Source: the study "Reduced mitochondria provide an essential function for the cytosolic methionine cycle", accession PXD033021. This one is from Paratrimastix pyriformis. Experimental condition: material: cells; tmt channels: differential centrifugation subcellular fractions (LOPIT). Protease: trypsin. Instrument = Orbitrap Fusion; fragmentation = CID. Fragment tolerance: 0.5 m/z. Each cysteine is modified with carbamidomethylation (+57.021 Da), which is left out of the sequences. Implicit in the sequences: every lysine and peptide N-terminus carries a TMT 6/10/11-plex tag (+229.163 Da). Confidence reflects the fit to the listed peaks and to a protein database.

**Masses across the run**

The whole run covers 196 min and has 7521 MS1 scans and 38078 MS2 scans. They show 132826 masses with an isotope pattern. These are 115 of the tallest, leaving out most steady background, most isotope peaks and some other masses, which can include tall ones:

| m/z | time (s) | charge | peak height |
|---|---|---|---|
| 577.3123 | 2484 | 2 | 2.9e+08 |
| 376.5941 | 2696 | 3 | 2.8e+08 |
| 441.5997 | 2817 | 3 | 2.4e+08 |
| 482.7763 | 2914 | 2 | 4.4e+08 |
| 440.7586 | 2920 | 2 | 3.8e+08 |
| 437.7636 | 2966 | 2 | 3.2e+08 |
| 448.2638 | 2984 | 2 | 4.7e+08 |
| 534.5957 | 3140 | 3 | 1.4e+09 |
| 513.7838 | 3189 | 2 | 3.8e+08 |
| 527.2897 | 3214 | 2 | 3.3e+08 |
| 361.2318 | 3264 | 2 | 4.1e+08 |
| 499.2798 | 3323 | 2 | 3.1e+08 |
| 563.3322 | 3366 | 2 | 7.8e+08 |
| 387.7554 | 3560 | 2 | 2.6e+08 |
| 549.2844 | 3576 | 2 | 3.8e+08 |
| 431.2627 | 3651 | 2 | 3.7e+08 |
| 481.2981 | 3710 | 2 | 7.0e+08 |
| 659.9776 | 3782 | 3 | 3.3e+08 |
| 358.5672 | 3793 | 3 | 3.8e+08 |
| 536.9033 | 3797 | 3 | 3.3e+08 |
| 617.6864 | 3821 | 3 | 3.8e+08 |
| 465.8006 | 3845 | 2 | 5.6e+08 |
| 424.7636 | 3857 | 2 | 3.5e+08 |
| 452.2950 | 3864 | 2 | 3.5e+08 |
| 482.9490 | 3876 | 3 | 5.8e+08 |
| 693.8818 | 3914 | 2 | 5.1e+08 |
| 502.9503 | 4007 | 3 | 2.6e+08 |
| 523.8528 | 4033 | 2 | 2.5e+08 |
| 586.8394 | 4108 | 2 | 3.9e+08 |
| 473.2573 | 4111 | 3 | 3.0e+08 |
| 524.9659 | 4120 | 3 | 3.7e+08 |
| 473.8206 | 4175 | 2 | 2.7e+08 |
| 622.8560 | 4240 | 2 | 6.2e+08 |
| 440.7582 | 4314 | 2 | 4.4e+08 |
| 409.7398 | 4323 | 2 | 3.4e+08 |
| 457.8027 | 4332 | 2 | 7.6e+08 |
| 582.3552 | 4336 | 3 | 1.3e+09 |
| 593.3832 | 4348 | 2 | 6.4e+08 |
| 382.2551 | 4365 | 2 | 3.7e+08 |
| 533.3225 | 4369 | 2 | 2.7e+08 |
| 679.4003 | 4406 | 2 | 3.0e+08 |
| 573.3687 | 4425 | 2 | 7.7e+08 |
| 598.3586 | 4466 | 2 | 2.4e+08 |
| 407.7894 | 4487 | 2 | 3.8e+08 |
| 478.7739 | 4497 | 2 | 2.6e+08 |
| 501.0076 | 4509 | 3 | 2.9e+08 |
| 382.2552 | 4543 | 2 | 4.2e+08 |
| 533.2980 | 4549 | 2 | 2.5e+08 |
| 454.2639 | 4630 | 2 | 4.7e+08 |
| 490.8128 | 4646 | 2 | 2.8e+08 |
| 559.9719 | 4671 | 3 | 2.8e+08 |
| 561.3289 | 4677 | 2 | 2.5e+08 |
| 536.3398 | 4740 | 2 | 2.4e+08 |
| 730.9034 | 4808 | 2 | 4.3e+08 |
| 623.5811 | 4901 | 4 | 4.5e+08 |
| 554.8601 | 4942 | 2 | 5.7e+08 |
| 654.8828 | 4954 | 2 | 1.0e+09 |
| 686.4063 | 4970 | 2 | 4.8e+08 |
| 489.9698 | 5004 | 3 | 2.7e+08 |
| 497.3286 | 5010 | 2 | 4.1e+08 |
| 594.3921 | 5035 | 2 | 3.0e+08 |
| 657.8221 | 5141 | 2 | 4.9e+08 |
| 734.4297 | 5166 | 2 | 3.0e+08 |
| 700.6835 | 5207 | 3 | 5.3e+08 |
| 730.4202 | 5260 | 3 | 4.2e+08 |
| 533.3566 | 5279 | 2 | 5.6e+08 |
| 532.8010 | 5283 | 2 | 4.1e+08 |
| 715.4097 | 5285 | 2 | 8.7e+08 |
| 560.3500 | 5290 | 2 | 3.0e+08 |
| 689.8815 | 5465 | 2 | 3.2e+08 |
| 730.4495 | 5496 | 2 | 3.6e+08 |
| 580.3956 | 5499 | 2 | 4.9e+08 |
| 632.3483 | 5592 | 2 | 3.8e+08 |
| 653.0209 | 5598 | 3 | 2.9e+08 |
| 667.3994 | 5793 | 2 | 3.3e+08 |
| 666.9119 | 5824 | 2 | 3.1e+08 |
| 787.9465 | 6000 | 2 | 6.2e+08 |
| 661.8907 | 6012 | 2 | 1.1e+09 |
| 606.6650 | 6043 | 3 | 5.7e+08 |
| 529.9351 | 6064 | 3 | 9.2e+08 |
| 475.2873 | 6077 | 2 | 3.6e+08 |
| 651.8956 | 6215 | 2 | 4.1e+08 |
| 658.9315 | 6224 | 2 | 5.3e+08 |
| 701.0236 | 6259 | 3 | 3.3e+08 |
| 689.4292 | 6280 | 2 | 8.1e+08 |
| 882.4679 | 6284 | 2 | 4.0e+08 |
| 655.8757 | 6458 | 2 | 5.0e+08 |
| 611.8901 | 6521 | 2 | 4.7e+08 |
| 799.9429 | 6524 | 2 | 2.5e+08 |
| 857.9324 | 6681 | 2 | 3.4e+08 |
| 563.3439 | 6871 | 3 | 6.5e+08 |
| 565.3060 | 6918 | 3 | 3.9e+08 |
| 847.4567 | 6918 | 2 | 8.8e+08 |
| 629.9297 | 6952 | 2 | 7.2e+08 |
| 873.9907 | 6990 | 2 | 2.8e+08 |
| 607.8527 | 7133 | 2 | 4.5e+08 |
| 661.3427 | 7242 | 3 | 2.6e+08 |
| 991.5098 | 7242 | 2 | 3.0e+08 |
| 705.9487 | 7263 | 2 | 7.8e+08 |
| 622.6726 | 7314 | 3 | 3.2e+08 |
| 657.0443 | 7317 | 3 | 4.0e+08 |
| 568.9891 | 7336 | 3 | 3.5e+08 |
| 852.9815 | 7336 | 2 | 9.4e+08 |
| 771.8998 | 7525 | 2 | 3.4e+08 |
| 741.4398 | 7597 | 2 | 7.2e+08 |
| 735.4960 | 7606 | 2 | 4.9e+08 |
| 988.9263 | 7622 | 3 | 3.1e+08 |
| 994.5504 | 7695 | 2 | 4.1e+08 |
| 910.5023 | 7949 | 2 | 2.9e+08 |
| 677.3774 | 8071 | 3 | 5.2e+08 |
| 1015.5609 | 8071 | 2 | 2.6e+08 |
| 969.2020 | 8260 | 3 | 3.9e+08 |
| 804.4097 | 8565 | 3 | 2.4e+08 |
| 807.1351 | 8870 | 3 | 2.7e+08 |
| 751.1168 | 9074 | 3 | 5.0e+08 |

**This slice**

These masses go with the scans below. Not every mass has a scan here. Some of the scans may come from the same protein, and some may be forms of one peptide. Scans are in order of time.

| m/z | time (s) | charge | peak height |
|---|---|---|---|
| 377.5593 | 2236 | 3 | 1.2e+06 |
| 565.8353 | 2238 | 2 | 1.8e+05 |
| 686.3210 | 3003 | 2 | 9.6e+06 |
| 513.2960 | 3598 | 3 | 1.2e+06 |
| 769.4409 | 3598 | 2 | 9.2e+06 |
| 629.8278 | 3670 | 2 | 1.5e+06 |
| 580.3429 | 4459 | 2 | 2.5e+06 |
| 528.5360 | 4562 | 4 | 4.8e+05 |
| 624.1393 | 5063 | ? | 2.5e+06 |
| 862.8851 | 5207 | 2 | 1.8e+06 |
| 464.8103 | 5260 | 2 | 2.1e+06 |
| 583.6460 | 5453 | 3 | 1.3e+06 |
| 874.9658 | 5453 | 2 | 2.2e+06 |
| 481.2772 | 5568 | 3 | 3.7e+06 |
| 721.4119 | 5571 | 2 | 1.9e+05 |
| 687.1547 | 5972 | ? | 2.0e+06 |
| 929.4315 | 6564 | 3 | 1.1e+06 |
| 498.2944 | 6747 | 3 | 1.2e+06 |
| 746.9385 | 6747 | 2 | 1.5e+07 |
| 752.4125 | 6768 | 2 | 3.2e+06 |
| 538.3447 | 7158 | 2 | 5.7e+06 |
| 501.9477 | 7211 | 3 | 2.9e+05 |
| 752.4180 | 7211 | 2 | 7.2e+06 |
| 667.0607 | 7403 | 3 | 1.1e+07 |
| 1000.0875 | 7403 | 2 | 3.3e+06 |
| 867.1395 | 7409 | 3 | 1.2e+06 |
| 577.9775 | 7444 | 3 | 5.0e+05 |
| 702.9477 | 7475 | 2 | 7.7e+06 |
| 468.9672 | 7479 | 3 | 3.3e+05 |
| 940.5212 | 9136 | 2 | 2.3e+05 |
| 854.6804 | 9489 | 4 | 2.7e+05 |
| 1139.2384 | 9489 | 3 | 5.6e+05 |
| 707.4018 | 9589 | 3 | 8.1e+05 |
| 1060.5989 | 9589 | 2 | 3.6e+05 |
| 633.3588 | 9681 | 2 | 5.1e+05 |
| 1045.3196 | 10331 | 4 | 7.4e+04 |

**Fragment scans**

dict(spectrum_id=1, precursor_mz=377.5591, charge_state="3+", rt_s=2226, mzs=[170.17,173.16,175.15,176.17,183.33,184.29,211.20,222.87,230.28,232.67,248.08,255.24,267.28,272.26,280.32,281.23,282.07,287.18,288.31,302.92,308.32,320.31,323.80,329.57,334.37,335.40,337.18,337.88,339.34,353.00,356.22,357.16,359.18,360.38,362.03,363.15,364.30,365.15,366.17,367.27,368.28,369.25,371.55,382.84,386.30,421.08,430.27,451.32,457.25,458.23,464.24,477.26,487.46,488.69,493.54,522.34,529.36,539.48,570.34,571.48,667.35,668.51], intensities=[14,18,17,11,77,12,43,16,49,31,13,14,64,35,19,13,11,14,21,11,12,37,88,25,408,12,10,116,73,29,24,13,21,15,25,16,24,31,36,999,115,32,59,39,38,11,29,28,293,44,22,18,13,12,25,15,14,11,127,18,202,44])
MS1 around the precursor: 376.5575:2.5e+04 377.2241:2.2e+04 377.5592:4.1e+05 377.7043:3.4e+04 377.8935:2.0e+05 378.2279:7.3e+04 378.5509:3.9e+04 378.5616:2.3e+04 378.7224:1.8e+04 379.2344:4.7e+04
Interpreted peaks: 232.67 b(2)++, 272.26 y(2), 334.37 y(6)++, 337.88 b(4)++, 339.34 a(1), 367.27 b(1), 368.28 b(1) iso1, 382.84 y(7)++, 386.30 y(3), 430.27 b(6)++, 457.25 y(4), 458.23 y(4) iso1, 464.24 b(2), 570.34 y(5), 571.48 y(5) iso1, 667.35 y(6), 668.51 y(6) iso1
Peptide call: HPPIANPR (high)
Source protein: Fungal lipase-like domain-containing protein (PAPYR_12405, A0ABQ8U6H4)

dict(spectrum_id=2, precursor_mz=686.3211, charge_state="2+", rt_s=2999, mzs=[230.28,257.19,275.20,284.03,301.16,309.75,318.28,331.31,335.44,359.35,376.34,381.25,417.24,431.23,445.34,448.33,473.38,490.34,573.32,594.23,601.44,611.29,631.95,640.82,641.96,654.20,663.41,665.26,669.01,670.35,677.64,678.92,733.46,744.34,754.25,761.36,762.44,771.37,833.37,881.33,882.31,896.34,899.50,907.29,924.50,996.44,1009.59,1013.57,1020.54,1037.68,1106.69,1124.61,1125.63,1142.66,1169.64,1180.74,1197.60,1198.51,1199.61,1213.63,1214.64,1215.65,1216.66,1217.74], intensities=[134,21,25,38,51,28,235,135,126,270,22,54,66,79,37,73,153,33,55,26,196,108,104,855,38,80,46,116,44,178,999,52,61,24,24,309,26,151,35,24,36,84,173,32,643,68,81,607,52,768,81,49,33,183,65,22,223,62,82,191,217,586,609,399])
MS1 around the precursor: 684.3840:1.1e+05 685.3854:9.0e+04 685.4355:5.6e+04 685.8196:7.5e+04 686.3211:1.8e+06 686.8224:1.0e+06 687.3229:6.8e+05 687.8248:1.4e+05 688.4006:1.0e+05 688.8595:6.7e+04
Interpreted peaks: 318.28 y(2)-NH3, 331.31 a(1), 335.44 y(2), 359.35 b(1), 431.23 y(3)-NH3, 445.34 a(2), 448.33 y(3), 473.38 b(2), 601.44 b(3), 611.29 y(4), 677.64 precursor-H2O++, 733.46 a(4), 744.34 b(4)-NH3, 761.36 b(4), 762.44 b(4) iso1, 771.37 y(5), 899.50 y(6), 924.50 b(5), 996.44 y(7)-NH3, 1009.59 a(6), 1013.57 y(7), 1020.54 b(6)-NH3, 1037.68 b(6), 1169.64 a(7), 1180.74 b(7)-NH3, 1197.60 b(7), 1198.51 b(7) iso1
Peptide call: ENQCYICR (high)
Source protein: Actin-related protein 3 (PAPYR_697, A0ABQ8UU89)

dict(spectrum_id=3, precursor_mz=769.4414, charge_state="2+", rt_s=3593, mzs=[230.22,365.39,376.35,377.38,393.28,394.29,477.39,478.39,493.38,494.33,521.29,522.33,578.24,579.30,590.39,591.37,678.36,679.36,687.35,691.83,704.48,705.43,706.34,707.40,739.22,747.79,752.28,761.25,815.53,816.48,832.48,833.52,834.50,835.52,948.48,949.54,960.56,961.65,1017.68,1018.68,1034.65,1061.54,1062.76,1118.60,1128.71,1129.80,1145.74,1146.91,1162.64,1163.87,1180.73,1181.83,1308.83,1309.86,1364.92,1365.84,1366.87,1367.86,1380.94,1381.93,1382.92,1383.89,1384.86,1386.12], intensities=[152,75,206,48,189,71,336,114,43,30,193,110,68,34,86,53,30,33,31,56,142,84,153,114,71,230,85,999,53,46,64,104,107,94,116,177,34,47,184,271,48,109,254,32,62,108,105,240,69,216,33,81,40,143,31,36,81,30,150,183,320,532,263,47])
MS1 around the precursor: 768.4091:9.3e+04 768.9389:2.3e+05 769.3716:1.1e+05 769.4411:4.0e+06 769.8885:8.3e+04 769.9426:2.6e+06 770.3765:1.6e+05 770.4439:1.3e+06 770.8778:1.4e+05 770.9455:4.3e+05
Interpreted peaks: 365.39 a(1), 376.35 y(1), 377.38 y(1) iso1, 393.28 b(1), 394.29 b(1) iso1, 477.39 y(2), 478.39 y(2) iso1, 493.38 a(2), 521.29 b(2), 578.24 b(3), 579.30 b(3) iso1, 590.39 y(3), 678.36 a(4), 704.48 y(4), 705.43 y(4) iso1, 706.34 b(4), 815.53 y(5)-NH3, 832.48 y(5), 834.50 b(5), 948.48 b(6), 960.56 y(6), 1017.68 y(7), 1061.54 b(7), 1128.71 y(8)-NH3, 1145.74 y(8), 1162.64 b(8)
Peptide call: YQGQQNITK (high)
Source protein: Actin-related protein 3 (PAPYR_697, A0ABQ8UU89)

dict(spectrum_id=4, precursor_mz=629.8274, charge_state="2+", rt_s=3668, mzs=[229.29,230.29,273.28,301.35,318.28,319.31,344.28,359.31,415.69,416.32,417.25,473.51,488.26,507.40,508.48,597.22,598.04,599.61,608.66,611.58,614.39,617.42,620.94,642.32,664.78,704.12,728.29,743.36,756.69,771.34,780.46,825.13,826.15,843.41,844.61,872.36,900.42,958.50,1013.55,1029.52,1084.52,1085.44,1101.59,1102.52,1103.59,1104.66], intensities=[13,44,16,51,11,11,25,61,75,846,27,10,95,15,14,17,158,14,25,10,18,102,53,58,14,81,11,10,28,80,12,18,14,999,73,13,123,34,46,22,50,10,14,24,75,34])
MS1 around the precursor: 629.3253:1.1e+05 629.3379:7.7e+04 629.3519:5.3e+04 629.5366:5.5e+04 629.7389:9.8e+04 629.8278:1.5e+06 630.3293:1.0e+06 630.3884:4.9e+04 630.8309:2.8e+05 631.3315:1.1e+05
Interpreted peaks: 301.35 b(1), 359.31 y(3), 416.32 b(2), 417.25 b(2) iso1, 488.26 y(4), 617.42 y(5), 620.94 precursor-H2O++, 642.32 b(4), 771.34 b(5), 843.41 y(7), 900.42 b(6), 958.50 y(8), 1013.55 b(7), 1084.52 b(8), 1085.44 b(8) iso1
Peptide call: ADPEEEIAR (high)
Source protein: Dead deah box helicase (PAPYR_3135, A0ABQ8UQE9)

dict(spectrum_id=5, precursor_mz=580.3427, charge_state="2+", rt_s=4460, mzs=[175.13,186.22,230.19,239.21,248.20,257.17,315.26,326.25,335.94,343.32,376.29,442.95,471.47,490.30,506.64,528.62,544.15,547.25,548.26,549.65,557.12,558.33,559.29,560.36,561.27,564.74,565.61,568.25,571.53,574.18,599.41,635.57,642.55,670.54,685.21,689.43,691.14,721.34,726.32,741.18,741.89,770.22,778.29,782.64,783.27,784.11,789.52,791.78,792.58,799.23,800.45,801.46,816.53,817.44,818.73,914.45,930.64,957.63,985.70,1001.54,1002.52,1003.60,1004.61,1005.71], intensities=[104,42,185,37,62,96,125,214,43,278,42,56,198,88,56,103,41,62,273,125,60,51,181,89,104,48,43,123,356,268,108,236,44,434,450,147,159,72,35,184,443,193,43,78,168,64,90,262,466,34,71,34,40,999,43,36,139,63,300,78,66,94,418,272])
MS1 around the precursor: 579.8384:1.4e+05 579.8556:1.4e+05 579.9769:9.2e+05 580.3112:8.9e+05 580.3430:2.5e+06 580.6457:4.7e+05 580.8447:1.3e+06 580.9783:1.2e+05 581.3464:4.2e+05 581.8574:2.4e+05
Interpreted peaks: 175.13 y(1), 315.26 a(1), 326.25 y(3)-NH3, 343.32 y(3) or b(1), 471.47 b(2), 490.30 y(4), 561.27 y(5), 599.41 b(3), 642.55 a(4), 670.54 b(4), 689.43 y(6), 789.52 a(5), 817.44 y(7), 914.45 b(6), 957.63 a(7), 985.70 b(7)
Peptide call: LQQAFPAR (high)
Source protein: Dead deah box helicase (PAPYR_3135, A0ABQ8UQE9)

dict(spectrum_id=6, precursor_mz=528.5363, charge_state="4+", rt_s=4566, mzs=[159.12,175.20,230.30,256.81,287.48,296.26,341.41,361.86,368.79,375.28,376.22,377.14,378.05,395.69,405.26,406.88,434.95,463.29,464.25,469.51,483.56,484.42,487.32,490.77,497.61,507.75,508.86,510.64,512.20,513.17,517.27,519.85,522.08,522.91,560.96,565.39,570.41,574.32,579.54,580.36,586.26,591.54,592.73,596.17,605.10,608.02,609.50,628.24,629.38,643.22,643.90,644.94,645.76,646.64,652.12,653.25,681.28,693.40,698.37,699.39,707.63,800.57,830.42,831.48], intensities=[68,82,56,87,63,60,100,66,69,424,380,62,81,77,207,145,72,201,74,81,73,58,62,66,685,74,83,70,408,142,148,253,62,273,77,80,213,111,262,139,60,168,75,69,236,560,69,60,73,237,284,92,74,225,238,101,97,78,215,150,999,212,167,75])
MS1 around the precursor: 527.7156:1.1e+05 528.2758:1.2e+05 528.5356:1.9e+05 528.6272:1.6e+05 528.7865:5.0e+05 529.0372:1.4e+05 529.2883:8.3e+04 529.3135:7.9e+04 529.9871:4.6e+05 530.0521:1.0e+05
Interpreted peaks: 159.12 imm W, 175.20 y(1), 256.81 y(4)++, 375.28 y(3), 497.61 b(4)++, 512.20 y(4), 513.17 y(4) iso1, 579.54 b(5)++, 608.02 b(6)++, 646.64 b(12)+++, 681.28 y(11)++ or y(5)-NH3, 698.37 y(5), 707.63 b(8)++, 800.57 b(9)++
Peptide call: KYPFYGAQWHAER (high)
Source protein: folate gamma-glutamyl hydrolase (PAPYR_10533, A0ABQ8U8L5)

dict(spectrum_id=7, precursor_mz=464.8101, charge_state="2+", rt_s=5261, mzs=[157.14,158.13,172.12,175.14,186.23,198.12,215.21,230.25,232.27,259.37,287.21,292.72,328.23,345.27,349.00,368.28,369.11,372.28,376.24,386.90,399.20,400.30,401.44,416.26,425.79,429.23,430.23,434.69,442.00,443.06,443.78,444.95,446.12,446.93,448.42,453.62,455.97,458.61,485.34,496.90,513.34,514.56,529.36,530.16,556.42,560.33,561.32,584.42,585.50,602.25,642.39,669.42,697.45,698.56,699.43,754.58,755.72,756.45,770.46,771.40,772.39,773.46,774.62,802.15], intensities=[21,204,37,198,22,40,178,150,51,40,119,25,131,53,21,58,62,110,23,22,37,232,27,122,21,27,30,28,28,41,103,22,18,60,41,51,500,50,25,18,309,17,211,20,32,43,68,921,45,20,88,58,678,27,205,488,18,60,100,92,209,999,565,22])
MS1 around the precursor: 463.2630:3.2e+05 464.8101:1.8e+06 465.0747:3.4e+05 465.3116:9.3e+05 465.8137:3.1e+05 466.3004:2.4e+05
Interpreted peaks: 157.14 y(1)-H2O, 158.13 y(1)-NH3, 175.14 y(1), 215.21 y(2)-NH3, 232.27 y(2), 287.21 b(1), 328.23 y(3)-NH3, 345.27 y(3), 372.28 a(2), 399.20 y(4)-NH3, 400.30 b(2), 401.44 b(2) iso1, 416.26 y(4), 455.97 precursor-H2O++, 485.34 a(3), 513.34 b(3), 529.36 y(5), 530.16 y(5) iso1, 556.42 a(4), 584.42 b(4), 585.50 b(4) iso1, 642.39 y(6), 697.45 b(5), 698.56 b(5) iso1, 754.58 b(6), 755.72 b(6) iso1
Peptide call: GILALGR (fairly high)
Source protein: Dead deah box helicase (PAPYR_3135, A0ABQ8UQE9)

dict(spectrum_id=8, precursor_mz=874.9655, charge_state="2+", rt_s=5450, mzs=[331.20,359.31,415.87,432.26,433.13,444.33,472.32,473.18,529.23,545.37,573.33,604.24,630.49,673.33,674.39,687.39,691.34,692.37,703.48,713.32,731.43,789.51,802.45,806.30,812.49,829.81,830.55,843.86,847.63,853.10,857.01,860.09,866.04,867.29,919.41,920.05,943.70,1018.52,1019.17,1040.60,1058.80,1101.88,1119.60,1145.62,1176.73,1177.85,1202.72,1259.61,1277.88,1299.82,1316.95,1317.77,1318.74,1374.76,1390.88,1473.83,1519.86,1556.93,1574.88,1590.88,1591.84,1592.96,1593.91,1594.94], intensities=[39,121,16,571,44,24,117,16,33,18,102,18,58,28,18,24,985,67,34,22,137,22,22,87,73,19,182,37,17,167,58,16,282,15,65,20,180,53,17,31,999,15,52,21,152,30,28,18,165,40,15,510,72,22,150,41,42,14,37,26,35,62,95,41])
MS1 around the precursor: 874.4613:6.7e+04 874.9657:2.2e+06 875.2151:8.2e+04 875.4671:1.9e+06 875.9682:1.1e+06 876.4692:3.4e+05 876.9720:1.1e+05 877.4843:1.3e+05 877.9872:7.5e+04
Interpreted peaks: 331.20 a(1), 359.31 b(1), 432.26 y(4), 433.13 y(4) iso1, 444.33 a(2), 472.32 b(2), 473.18 b(2) iso1, 529.23 y(5)-H2O, 545.37 a(3), 573.33 b(3), 630.49 b(4), 673.33 y(7)-H2O, 691.34 y(7), 692.37 y(7) iso1, 703.48 a(5), 713.32 b(5)-H2O, 731.43 b(5), 789.51 y(8)-NH3, 802.45 a(6), 806.30 y(8), 812.49 b(6)-H2O, 830.55 b(6), 866.04 precursor-H2O++, 919.41 y(9), 943.70 b(7), 1018.52 y(10), 1040.60 b(8)-H2O, 1058.80 b(8), 1119.60 y(11), 1145.62 b(9), 1176.73 y(12), 1177.85 y(12) iso1, 1202.72 b(10), 1277.88 y(13), 1299.82 b(11)-H2O, 1317.77 b(11), 1318.74 b(11) iso1, 1374.76 b(12), 1390.88 y(14), 1473.83 b(13), 1556.93 b(14)-H2O, 1574.88 b(14)
Peptide call: ELTGTVIDSGDGVTR (high)
Source protein: Actin-related protein 3 (PAPYR_697, A0ABQ8UU89)

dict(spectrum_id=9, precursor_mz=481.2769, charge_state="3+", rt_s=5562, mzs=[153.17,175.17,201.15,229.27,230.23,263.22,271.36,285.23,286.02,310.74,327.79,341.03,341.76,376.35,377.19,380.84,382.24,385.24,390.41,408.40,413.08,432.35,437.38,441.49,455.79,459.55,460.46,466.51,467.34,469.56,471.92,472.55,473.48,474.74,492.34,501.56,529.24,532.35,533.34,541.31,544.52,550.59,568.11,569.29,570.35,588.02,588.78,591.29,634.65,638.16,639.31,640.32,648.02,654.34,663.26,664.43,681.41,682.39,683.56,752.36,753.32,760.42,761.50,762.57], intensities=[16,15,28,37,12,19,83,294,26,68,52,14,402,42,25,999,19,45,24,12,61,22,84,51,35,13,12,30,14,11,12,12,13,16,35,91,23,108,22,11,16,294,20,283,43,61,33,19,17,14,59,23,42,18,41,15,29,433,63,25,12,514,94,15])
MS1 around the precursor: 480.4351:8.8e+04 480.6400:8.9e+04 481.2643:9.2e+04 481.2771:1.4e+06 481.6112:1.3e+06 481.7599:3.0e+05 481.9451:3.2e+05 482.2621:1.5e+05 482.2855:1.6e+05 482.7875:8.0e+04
Interpreted peaks: 285.23 b(3)++, 341.76 b(4)++, 380.84 y(6)++, 385.24 y(3), 390.41 b(5)++, 432.35 b(2), 437.38 y(7)++, 455.79 b(6)++, 529.24 b(7)++, 532.35 y(4), 533.34 y(4) iso1, 569.29 b(3), 570.35 b(3) iso1, 663.26 y(5), 682.39 b(4), 683.56 b(4) iso1, 760.42 y(6), 761.50 y(6) iso1
Peptide call: TTHLPMFPIR (high)
Source protein: Actin-related protein 3 (PAPYR_697, A0ABQ8UU89)

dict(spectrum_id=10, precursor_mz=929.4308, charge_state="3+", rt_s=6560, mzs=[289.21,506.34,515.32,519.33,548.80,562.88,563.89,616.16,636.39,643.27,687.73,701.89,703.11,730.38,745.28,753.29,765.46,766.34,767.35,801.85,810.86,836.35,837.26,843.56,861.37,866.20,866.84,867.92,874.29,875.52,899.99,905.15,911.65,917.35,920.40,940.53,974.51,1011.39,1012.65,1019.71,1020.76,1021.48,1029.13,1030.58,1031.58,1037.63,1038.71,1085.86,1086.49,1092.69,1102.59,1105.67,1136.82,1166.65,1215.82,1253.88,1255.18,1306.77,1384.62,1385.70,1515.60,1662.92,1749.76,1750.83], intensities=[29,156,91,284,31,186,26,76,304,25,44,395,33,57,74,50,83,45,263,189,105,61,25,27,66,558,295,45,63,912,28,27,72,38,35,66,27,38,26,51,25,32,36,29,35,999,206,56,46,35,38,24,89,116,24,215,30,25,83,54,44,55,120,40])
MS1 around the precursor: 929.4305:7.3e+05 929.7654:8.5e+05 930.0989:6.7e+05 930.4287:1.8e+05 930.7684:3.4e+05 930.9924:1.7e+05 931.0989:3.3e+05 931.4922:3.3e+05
Interpreted peaks: 289.21 y(2), 506.34 b(6)++, 515.32 y(4), 519.33 b(2), 562.88 b(7)++, 636.39 b(8)++, 701.89 b(9)++, 730.38 y(6), 745.28 b(4), 767.35 b(10)++, 801.85 b(11)-H2O++, 810.86 b(11)++, 843.56 y(7), 866.84 b(12)-H2O++ or b(12)-NH3++, 874.29 b(5), 875.52 b(12)++, 940.53 y(8), 1011.39 b(6), 1012.65 y(17)-H2O++, 1021.48 y(17)++, 1029.13 b(15)++, 1037.63 y(9), 1038.71 y(9) iso1, 1136.82 b(17)++, 1166.65 y(10), 1306.77 b(20)++, 1384.62 y(12) or b(9)-H2O, 1662.92 y(14), 1749.76 b(12), 1750.83 b(12) iso1
Peptide call: CEPEEHLFMMSEPPLNTPENR (high)
Source protein: Actin-related protein 3 (PAPYR_697, A0ABQ8UU89)

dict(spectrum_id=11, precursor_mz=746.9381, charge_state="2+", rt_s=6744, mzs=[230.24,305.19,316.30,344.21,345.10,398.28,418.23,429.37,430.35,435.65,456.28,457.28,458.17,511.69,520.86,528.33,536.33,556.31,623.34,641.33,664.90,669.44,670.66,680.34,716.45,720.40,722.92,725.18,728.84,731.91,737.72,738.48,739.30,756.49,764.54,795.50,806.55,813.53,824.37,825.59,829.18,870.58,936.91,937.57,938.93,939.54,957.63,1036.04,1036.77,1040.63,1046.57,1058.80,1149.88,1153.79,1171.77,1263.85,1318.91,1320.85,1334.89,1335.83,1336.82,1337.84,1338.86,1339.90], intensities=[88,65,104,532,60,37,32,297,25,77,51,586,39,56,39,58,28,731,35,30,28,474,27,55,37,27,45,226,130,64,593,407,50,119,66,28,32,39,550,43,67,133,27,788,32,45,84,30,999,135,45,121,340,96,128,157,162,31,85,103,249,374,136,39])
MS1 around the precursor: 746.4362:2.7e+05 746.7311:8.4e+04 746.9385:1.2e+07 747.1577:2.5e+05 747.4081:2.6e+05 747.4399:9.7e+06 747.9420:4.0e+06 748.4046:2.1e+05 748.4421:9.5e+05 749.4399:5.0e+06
Interpreted peaks: 305.19 y(2)-NH3, 316.30 a(1), 344.21 b(1), 418.23 y(3)-NH3, 429.37 a(2), 457.28 b(2), 458.17 b(2) iso1, 528.33 a(3), 536.33 y(4), 556.31 b(3), 623.34 y(5), 669.44 b(4), 680.34 y(6), 720.40 y(7)-NH3, 756.49 b(5), 795.50 b(6)-H2O, 806.55 y(8)-H2O, 813.53 b(6), 824.37 y(8), 870.58 b(7), 937.57 y(9), 939.54 b(8)-H2O, 957.63 b(8), 1036.77 y(10), 1040.63 b(9)-H2O, 1058.80 b(9), 1149.88 y(11), 1153.79 b(10)-H2O, 1171.77 b(10), 1318.91 b(11)
Peptide call: NIVLSGGSTLFR (high)
Source protein: Actin-related protein 3 (PAPYR_697, A0ABQ8UU89)

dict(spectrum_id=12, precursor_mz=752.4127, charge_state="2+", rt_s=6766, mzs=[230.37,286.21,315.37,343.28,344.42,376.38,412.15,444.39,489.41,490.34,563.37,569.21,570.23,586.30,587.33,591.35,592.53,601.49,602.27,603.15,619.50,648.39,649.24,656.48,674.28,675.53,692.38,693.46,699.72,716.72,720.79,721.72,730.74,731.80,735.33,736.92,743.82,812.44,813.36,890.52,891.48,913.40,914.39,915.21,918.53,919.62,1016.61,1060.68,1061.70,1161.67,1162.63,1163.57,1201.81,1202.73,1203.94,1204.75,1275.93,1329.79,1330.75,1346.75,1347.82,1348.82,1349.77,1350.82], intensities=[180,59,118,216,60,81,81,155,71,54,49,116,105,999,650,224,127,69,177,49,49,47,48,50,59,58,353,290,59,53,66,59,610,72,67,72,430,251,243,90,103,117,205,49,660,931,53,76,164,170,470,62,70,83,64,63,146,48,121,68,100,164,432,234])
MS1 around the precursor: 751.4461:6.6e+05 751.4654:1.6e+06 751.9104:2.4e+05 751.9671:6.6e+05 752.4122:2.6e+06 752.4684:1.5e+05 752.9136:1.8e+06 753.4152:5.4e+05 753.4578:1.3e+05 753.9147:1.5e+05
Interpreted peaks: 286.21 y(2)-NH3, 315.37 a(1), 343.28 b(1), 444.39 b(2), 489.41 y(3), 563.37 a(3), 569.21 y(4)-NH3, 586.30 y(4), 591.35 b(3), 674.28 b(4)-H2O, 692.38 b(4), 743.82 precursor-H2O++, 812.44 y(6), 890.52 a(6), 913.40 y(7), 918.53 b(6), 1060.68 y(8), 1161.67 y(9), 1201.81 b(8), 1329.79 b(9)
Peptide call: LTFTPEPWQR (high)
Source protein: Dead deah box helicase (PAPYR_3135, A0ABQ8UQE9)

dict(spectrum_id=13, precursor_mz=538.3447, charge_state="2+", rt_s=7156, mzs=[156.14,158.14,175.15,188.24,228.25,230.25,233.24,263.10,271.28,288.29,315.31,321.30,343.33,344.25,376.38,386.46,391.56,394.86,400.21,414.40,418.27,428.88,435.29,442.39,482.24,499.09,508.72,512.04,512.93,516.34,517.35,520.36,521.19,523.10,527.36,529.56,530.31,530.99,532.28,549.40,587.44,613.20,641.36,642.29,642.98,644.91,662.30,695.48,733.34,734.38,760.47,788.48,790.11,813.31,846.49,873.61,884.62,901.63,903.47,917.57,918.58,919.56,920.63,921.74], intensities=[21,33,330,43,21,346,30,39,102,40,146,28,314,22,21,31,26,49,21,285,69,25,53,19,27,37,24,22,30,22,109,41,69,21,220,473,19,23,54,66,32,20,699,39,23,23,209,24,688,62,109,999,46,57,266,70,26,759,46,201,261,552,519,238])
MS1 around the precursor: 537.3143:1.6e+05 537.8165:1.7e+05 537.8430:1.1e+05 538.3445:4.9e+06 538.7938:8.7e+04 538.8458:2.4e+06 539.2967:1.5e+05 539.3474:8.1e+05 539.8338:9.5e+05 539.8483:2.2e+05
Interpreted peaks: 158.14 y(1)-NH3, 175.15 y(1), 271.28 y(2)-NH3, 288.29 y(2), 315.31 a(1), 343.33 b(1), 414.40 b(2), 418.27 y(3)-NH3, 435.29 y(3), 527.36 b(3), 529.56 precursor-H2O++, 532.28 y(4)-NH3, 549.40 y(4), 641.36 b(4), 642.29 b(4) iso1, 662.30 y(5), 733.34 y(6), 734.38 y(6) iso1, 760.47 a(5), 788.48 b(5), 873.61 a(6), 884.62 b(6)-NH3, 901.63 b(6)
Peptide call: LALNFLR (high)
Source protein: Non-specific serine/threonine protein kinase (PAPYR_6851, A0ABQ8UK00)

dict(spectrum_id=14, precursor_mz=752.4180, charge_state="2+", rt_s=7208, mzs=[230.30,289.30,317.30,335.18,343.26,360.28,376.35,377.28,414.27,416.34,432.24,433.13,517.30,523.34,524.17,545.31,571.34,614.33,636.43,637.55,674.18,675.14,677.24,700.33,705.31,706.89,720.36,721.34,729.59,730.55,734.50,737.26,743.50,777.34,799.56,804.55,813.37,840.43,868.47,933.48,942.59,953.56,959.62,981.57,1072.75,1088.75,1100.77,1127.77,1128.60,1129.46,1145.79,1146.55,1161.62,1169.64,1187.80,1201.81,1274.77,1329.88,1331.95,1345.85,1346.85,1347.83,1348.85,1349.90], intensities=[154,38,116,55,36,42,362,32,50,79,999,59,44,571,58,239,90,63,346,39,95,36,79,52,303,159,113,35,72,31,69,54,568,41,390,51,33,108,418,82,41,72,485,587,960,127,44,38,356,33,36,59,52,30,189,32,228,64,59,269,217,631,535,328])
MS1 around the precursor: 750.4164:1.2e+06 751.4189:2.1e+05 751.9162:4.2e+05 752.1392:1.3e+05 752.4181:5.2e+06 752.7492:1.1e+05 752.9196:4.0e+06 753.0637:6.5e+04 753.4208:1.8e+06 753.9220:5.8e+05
Interpreted peaks: 289.30 a(1), 317.30 b(1), 376.35 y(1), 377.28 y(1) iso1, 414.27 b(2)-H2O, 432.24 b(2), 433.13 b(2) iso1, 517.30 a(3), 523.34 y(2), 524.17 y(2) iso1, 545.31 b(3), 636.43 y(3), 637.55 y(3) iso1, 705.31 b(4), 743.50 precursor-H2O++, 799.56 y(4), 840.43 a(5), 868.47 b(5), 942.59 y(5)-NH3, 953.56 a(6), 959.62 y(5), 981.57 b(6), 1072.75 y(6), 1128.60 b(7), 1129.46 b(7) iso1, 1169.64 y(7)-H2O, 1187.80 y(7)
Peptide call: SDLCYLFK (high)
Source protein: Non-specific serine/threonine protein kinase (PAPYR_6851, A0ABQ8UK00)

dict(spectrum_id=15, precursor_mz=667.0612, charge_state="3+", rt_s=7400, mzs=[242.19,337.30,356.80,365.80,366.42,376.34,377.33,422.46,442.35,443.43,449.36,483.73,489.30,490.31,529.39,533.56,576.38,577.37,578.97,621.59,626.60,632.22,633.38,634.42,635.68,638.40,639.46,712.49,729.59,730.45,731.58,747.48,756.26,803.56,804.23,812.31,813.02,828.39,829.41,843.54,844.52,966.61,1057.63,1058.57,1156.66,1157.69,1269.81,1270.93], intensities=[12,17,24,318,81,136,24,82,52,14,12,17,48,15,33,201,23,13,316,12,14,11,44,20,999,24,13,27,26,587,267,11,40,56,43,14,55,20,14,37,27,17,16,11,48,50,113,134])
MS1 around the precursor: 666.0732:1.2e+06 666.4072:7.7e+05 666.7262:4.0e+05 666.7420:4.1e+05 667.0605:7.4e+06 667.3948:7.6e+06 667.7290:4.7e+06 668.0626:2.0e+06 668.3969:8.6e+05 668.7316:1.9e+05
Interpreted peaks: 365.80 y(5)++, 376.34 y(1), 377.33 y(1) iso1, 422.46 y(6)++, 442.35 b(2), 443.43 b(2) iso1, 489.30 y(2), 490.31 y(2) iso1, 529.39 b(8)++, 576.38 y(3), 578.97 b(9)++, 633.38 y(4), 634.42 y(4) iso1, 635.68 b(10)++, 730.45 y(5), 731.58 y(5) iso1, 803.56 b(14)-H2O++, 843.54 y(6), 1057.63 b(8), 1058.57 b(8) iso1, 1156.66 b(9), 1269.81 b(10)
Peptide call: VIPVSDGCVIPGSIK (high)
Source protein: Actin-related protein 3 (PAPYR_697, A0ABQ8UU89)

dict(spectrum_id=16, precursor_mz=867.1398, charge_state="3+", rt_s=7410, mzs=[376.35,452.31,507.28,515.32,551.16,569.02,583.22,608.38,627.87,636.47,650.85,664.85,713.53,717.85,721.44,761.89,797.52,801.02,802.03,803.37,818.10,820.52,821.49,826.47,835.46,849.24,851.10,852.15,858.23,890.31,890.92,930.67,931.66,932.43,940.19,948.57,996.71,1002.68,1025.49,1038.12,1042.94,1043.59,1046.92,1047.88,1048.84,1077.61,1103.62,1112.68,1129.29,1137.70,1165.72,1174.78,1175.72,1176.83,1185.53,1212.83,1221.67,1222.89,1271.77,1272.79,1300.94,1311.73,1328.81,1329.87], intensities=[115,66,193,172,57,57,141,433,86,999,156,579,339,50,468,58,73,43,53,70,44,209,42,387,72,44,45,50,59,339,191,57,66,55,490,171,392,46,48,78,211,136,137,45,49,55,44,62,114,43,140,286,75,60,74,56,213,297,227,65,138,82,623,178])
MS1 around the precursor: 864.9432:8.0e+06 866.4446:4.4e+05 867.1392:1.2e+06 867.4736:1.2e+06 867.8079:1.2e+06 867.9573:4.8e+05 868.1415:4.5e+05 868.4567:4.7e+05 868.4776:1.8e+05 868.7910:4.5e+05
Interpreted peaks: 376.35 y(1), 507.28 y(2), 515.32 b(3), 583.22 b(8)++, 608.38 y(3), 636.47 y(9)++, 664.85 b(9)++, 713.53 b(10)++, 717.85 y(10)++, 721.44 y(4), 761.89 b(11)++, 820.52 y(5), 821.49 y(5) iso1, 826.47 b(12)++, 890.31 b(13)++, 930.67 y(6)-H2O, 940.19 b(14)++, 948.57 y(6), 996.71 b(15)++, 1002.68 b(7), 1038.12 b(16)-H2O++, 1042.94 y(15)++, 1046.92 b(16)++, 1077.61 y(7), 1103.62 b(17)-H2O++, 1112.68 b(17)++, 1129.29 y(17)++, 1165.72 b(8), 1174.78 y(8), 1175.72 y(8) iso1, 1271.77 y(9), 1272.79 y(9) iso1, 1328.81 b(9), 1329.87 b(9) iso1
Peptide call: LGDRPSFYYPPEQVLTMK (high)
Source protein: Cytidine deaminase (PAPYR_1093, A0ABQ8UWF9)

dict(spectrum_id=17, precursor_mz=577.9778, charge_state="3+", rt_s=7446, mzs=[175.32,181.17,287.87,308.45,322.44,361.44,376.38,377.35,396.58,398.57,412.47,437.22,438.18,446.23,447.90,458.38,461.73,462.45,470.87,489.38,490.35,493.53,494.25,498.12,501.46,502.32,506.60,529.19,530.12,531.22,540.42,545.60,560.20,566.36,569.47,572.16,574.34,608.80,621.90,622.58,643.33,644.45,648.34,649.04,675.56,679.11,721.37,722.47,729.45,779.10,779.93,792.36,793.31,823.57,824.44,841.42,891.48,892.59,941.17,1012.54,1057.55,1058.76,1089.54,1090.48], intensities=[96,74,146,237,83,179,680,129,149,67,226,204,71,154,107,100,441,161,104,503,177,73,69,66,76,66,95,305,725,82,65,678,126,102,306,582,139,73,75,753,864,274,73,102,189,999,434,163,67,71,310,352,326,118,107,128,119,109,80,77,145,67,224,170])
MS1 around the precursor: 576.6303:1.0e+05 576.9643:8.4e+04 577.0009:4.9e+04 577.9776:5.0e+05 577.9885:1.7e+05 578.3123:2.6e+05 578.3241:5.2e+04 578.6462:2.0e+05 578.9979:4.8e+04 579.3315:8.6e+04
Interpreted peaks: 287.87 y(4)++, 361.44 y(5)++, 396.58 y(6)++, 437.22 y(3), 438.18 y(3) iso1, 446.23 y(7)++, 461.73 b(6)-H2O++, 470.87 b(6)++, 506.60 b(7)++, 545.60 y(9)++, 572.16 precursor-H2O+++, 574.34 y(4), 643.33 b(3), 644.45 b(3) iso1, 648.34 b(9)++, 721.37 y(5), 722.47 y(5) iso1, 792.36 y(6), 841.42 b(5), 891.48 y(7), 1089.54 y(9), 1090.48 y(9) iso1
Peptide call: NWLPTVAFHFDR (high)
Source protein: Dead deah box helicase (PAPYR_3135, A0ABQ8UQE9)

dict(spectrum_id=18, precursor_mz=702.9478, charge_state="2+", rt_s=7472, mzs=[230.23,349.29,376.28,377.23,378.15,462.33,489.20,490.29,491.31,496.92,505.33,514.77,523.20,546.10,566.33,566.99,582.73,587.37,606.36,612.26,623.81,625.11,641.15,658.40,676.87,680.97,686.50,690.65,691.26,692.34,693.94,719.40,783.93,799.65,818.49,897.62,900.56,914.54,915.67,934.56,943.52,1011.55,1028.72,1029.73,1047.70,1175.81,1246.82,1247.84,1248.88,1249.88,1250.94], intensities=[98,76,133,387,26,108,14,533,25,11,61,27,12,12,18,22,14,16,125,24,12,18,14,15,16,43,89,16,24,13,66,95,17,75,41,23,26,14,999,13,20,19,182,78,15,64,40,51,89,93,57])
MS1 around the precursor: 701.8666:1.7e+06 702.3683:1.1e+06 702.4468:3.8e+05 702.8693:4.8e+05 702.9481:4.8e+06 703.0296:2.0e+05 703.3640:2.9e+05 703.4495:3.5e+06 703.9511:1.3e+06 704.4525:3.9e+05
Interpreted peaks: 349.29 a(1), 376.28 y(1), 377.23 b(1), 378.15 b(1) iso1, 462.33 a(2), 490.29 b(2), 491.31 b(2) iso1, 505.33 y(2), 514.77 y(7)++, 587.37 b(3), 606.36 y(3), 686.50 b(4), 693.94 precursor-H2O++, 719.40 y(4), 799.65 b(5), 818.49 y(5), 897.62 y(6)-H2O, 900.56 b(6), 915.67 y(6), 1028.72 y(7)
Peptide call: FLPVLTEK (high)
Source protein: Non-specific serine/threonine protein kinase (PAPYR_6851, A0ABQ8UK00)

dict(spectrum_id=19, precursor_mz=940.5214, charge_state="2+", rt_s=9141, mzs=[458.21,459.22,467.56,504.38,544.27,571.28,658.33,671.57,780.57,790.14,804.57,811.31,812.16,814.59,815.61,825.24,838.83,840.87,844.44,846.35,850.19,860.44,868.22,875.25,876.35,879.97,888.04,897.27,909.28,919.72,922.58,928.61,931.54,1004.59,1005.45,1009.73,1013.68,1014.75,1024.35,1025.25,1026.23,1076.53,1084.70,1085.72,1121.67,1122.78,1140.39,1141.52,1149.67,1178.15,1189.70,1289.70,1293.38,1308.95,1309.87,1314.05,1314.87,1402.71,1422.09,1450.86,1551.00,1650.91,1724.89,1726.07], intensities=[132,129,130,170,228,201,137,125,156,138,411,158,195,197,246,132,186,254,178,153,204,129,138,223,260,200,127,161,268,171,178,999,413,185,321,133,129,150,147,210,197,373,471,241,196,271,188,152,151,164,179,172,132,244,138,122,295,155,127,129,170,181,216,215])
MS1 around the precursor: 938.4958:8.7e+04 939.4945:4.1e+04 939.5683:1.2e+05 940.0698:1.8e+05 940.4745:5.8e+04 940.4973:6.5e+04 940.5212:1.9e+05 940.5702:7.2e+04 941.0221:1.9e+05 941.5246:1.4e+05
Interpreted peaks: 544.27 b(4), 804.57 b(6), 875.25 b(7), 876.35 y(8), 931.54 precursor-H2O++, 1004.59 b(8), 1005.45 y(9), 1076.53 y(10), 1189.70 y(11), 1289.70 b(11), 1402.71 b(12), 1450.86 y(14)
Peptide call: SLGGFLAETLAISESR (high)
Source protein: Fungal lipase-like domain-containing protein (PAPYR_12405, A0ABQ8U6H4)

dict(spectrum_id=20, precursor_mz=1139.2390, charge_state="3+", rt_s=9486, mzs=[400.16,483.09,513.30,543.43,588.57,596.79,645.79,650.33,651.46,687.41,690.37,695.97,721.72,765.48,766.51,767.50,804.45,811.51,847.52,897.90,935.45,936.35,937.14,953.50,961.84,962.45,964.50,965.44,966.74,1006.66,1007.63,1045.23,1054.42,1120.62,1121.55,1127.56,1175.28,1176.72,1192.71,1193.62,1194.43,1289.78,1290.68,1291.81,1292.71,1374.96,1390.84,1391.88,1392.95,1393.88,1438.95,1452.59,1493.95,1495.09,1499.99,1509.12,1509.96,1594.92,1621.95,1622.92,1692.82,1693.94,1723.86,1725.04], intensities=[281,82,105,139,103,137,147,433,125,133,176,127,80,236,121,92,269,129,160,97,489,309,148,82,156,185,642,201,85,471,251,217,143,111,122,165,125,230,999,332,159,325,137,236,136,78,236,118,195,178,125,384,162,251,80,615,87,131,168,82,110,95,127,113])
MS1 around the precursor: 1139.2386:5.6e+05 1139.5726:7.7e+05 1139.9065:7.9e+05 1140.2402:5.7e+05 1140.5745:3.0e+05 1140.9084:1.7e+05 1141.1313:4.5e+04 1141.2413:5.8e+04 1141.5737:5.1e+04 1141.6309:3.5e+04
Interpreted peaks: 400.16 y(3), 513.30 y(4), 543.43 b(3), 650.33 y(5), 651.46 y(5) iso1, 690.37 b(4), 765.48 y(6), 766.51 y(6) iso1, 804.45 b(5), 897.90 y(16)++, 935.45 y(8), 936.35 y(8) iso1, 962.45 b(15)++, 964.50 b(6), 965.44 b(6) iso1, 1006.66 y(9), 1007.63 y(9) iso1, 1120.62 y(20)++, 1176.72 b(8), 1192.71 y(10), 1193.62 y(10) iso1, 1289.78 b(9), 1290.68 b(9) iso1, 1291.81 y(11), 1292.71 y(11) iso1, 1390.84 b(10), 1391.88 b(10) iso1, 1392.95 y(12), 1393.88 y(12) iso1, 1452.59 b(24)++, 1493.95 y(13) or y(26)++, 1499.99 b(25)-H2O++, 1509.12 b(25)++, 1594.92 y(14), 1621.95 b(12), 1622.92 b(12) iso1, 1692.82 b(13), 1693.94 b(13) iso1, 1723.86 y(15), 1725.04 y(15) iso1
Peptide call: LSLFNCPDLTCAAETTTVWAGLDHLPQR (high)
Source protein: Non-specific serine/threonine protein kinase (PAPYR_6851, A0ABQ8UK00)

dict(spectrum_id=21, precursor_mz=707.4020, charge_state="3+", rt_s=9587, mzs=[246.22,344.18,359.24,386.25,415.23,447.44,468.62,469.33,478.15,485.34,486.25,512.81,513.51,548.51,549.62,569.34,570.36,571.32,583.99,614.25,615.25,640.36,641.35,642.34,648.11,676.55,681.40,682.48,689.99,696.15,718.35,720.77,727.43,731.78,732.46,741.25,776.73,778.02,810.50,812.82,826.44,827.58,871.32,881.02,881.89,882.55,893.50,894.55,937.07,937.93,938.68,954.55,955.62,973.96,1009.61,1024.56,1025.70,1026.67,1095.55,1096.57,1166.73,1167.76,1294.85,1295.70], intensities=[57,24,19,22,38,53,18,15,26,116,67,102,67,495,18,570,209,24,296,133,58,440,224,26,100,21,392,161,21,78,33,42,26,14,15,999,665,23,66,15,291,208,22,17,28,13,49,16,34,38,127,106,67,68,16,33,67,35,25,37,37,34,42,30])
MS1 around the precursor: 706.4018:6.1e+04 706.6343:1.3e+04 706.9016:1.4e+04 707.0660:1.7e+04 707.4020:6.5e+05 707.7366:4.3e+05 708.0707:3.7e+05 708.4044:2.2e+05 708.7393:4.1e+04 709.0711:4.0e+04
Interpreted peaks: 246.22 y(2), 359.24 y(3), 386.25 b(2), 485.34 b(3), 513.51 y(9)++, 548.51 b(9)++, 569.34 y(5), 570.36 y(5) iso1, 583.99 b(10)++, 614.25 y(11)++, 640.36 y(6), 641.35 y(6) iso1, 648.11 b(11)++, 681.40 b(5), 682.48 b(5) iso1, 741.25 b(12)++, 776.73 b(13)++, 826.44 y(7), 893.50 b(7), 894.55 b(7) iso1, 937.93 b(16)++, 954.55 y(8), 955.62 y(8) iso1, 1024.56 b(8), 1025.70 y(9), 1026.67 y(9) iso1, 1095.55 b(9), 1096.57 y(10), 1166.73 b(10), 1167.76 b(10) iso1
Peptide call: VGVPVPDMAAQWAPLLAR (high)
Source protein: Dead deah box helicase (PAPYR_3135, A0ABQ8UQE9)

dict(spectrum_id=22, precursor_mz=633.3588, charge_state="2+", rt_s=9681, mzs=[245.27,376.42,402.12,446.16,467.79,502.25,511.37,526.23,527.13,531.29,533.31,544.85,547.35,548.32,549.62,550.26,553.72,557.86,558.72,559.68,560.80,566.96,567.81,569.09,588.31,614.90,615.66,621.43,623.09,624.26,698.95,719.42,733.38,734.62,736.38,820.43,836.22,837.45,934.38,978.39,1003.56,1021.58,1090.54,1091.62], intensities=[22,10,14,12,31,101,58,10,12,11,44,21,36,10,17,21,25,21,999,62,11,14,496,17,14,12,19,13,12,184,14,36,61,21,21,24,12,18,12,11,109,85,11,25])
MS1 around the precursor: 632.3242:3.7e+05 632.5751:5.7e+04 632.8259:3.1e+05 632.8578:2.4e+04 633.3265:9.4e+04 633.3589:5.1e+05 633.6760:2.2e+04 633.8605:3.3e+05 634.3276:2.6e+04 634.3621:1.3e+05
Interpreted peaks: 245.27 y(2), 533.31 y(6), 547.35 b(3), 548.32 b(3) iso1, 624.26 precursor-H2O++, 719.42 y(7), 733.38 b(4), 820.43 b(5), 1003.56 b(8)-H2O, 1021.58 b(8)
Peptide call: FAVWSGGSIL (high)
Source protein: Actin-related protein 3 (PAPYR_697, A0ABQ8UU89)

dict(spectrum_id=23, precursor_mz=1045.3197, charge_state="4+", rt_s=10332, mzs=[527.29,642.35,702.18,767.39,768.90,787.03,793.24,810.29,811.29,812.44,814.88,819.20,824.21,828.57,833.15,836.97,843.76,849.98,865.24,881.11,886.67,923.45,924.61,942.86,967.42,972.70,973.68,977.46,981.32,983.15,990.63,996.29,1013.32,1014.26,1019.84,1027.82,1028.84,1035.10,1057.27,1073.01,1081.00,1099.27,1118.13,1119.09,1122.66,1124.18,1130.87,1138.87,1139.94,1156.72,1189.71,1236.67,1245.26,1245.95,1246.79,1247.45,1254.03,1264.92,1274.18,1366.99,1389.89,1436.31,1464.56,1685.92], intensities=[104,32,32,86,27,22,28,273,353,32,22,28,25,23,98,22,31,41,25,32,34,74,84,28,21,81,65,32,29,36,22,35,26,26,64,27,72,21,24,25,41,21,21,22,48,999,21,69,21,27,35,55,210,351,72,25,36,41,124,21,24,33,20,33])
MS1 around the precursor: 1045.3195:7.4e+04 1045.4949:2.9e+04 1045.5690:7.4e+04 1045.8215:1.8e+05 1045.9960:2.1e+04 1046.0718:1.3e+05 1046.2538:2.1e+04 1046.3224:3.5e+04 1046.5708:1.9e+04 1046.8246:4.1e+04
Interpreted peaks: 527.29 y(5), 642.35 y(6), 810.29 y(8), 833.15 b(13)++, 923.45 y(9), 1122.66 y(11), 1245.26 b(21)++, 1274.18 b(22)++
Peptide call: GMVEIGYFGRPEVPALESLTLGPSLAAAAQLPADPAALR (fairly high)
Source protein: Dead deah box helicase (PAPYR_3135, A0ABQ8UQE9)

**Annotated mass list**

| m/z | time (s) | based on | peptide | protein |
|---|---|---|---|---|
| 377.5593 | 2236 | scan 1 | HPPIANPR | Fungal lipase-like domain-containing protein (A0ABQ8U6H4) |
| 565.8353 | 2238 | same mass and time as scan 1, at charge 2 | HPPIANPR | Fungal lipase-like domain-containing protein (A0ABQ8U6H4) |
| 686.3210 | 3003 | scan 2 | ENQCYICR | Actin-related protein 3 (A0ABQ8UU89) |
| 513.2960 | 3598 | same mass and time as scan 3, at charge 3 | YQGQQNITK | Actin-related protein 3 (A0ABQ8UU89) |
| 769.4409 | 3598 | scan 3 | YQGQQNITK | Actin-related protein 3 (A0ABQ8UU89) |
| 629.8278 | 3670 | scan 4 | ADPEEEIAR | Dead deah box helicase (A0ABQ8UQE9) |
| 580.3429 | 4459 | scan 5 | LQQAFPAR | Dead deah box helicase (A0ABQ8UQE9) |
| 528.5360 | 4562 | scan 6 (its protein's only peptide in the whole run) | KYPFYGAQWHAER | folate gamma-glutamyl hydrolase (A0ABQ8U8L5) (rests on one peptide) |
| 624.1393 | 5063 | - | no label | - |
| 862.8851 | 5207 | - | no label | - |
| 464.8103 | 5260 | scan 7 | GILALGR | Dead deah box helicase (A0ABQ8UQE9) |
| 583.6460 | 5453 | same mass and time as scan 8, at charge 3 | ELTGTVIDSGDGVTR | Actin-related protein 3 (A0ABQ8UU89) |
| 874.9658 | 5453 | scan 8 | ELTGTVIDSGDGVTR | Actin-related protein 3 (A0ABQ8UU89) |
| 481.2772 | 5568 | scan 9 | TTHLPMFPIR | Actin-related protein 3 (A0ABQ8UU89) |
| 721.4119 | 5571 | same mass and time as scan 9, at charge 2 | TTHLPMFPIR | Actin-related protein 3 (A0ABQ8UU89) |
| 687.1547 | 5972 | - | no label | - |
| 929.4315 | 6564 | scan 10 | CEPEEHLFMMSEPPLNTPENR | Actin-related protein 3 (A0ABQ8UU89) |
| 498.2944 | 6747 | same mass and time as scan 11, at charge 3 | NIVLSGGSTLFR | Actin-related protein 3 (A0ABQ8UU89) |
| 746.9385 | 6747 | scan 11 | NIVLSGGSTLFR | Actin-related protein 3 (A0ABQ8UU89) |
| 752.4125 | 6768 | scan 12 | LTFTPEPWQR | Dead deah box helicase (A0ABQ8UQE9) |
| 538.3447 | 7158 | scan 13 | LALNFLR | Non-specific serine/threonine protein kinase (A0ABQ8UK00) |
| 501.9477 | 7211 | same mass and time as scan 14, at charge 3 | SDLCYLFK | Non-specific serine/threonine protein kinase (A0ABQ8UK00) |
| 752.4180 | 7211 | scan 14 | SDLCYLFK | Non-specific serine/threonine protein kinase (A0ABQ8UK00) |
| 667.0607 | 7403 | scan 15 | VIPVSDGCVIPGSIK | Actin-related protein 3 (A0ABQ8UU89) |
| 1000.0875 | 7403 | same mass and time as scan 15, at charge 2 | VIPVSDGCVIPGSIK | Actin-related protein 3 (A0ABQ8UU89) |
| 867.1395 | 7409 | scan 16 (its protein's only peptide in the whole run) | LGDRPSFYYPPEQVLTMK | Cytidine deaminase (A0ABQ8UWF9) (rests on one peptide) |
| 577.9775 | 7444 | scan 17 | NWLPTVAFHFDR | Dead deah box helicase (A0ABQ8UQE9) |
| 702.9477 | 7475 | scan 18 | FLPVLTEK | Non-specific serine/threonine protein kinase (A0ABQ8UK00) |
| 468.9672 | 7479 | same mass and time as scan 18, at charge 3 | FLPVLTEK | Non-specific serine/threonine protein kinase (A0ABQ8UK00) |
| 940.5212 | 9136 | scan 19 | SLGGFLAETLAISESR | Fungal lipase-like domain-containing protein (A0ABQ8U6H4) |
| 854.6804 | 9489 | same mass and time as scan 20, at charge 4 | LSLFNCPDLTCAAETTTVWAGLDHLPQR | Non-specific serine/threonine protein kinase (A0ABQ8UK00) |
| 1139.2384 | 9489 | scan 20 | LSLFNCPDLTCAAETTTVWAGLDHLPQR | Non-specific serine/threonine protein kinase (A0ABQ8UK00) |
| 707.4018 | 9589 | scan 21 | VGVPVPDMAAQWAPLLAR | Dead deah box helicase (A0ABQ8UQE9) |
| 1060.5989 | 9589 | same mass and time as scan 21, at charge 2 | VGVPVPDMAAQWAPLLAR | Dead deah box helicase (A0ABQ8UQE9) |
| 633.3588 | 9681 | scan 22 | FAVWSGGSIL | Actin-related protein 3 (A0ABQ8UU89) |
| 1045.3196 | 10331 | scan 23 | GMVEIGYFGRPEVPALESLTLGPSLAAAAQLPADPAALR | Dead deah box helicase (A0ABQ8UQE9) |

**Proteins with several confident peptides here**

- Scans 1 and 19: 2 peptides of Fungal lipase-like domain-containing protein (PAPYR_12405, A0ABQ8U6H4). These scans cover residues 132-147 and 179-186 of its 232 residues.
- Scans 2, 3, 8, 9, 10, 11, 15 and 22: 8 peptides of Actin-related protein 3 (PAPYR_697, A0ABQ8UU89). These scans cover residues 67-76, 100-120, 159-188, 227-234, 254-262, 316-327 and 371-380 of its 414 residues.
- Scans 4, 5, 7, 12, 17, 21 and 23: 7 peptides of Dead deah box helicase (PAPYR_3135, A0ABQ8UQE9). These scans cover residues 1508-1546, 1855-1861, 2017-2034, 2125-2134, 2585-2596, 2969-2976 and 3130-3138 of its 3163 residues.
- Scans 13, 14, 18 and 20: 4 peptides of Non-specific serine/threonine protein kinase (PAPYR_6851, A0ABQ8UK00). These scans cover residues 158-193, 211-218 and 300-306 of its 569 residues.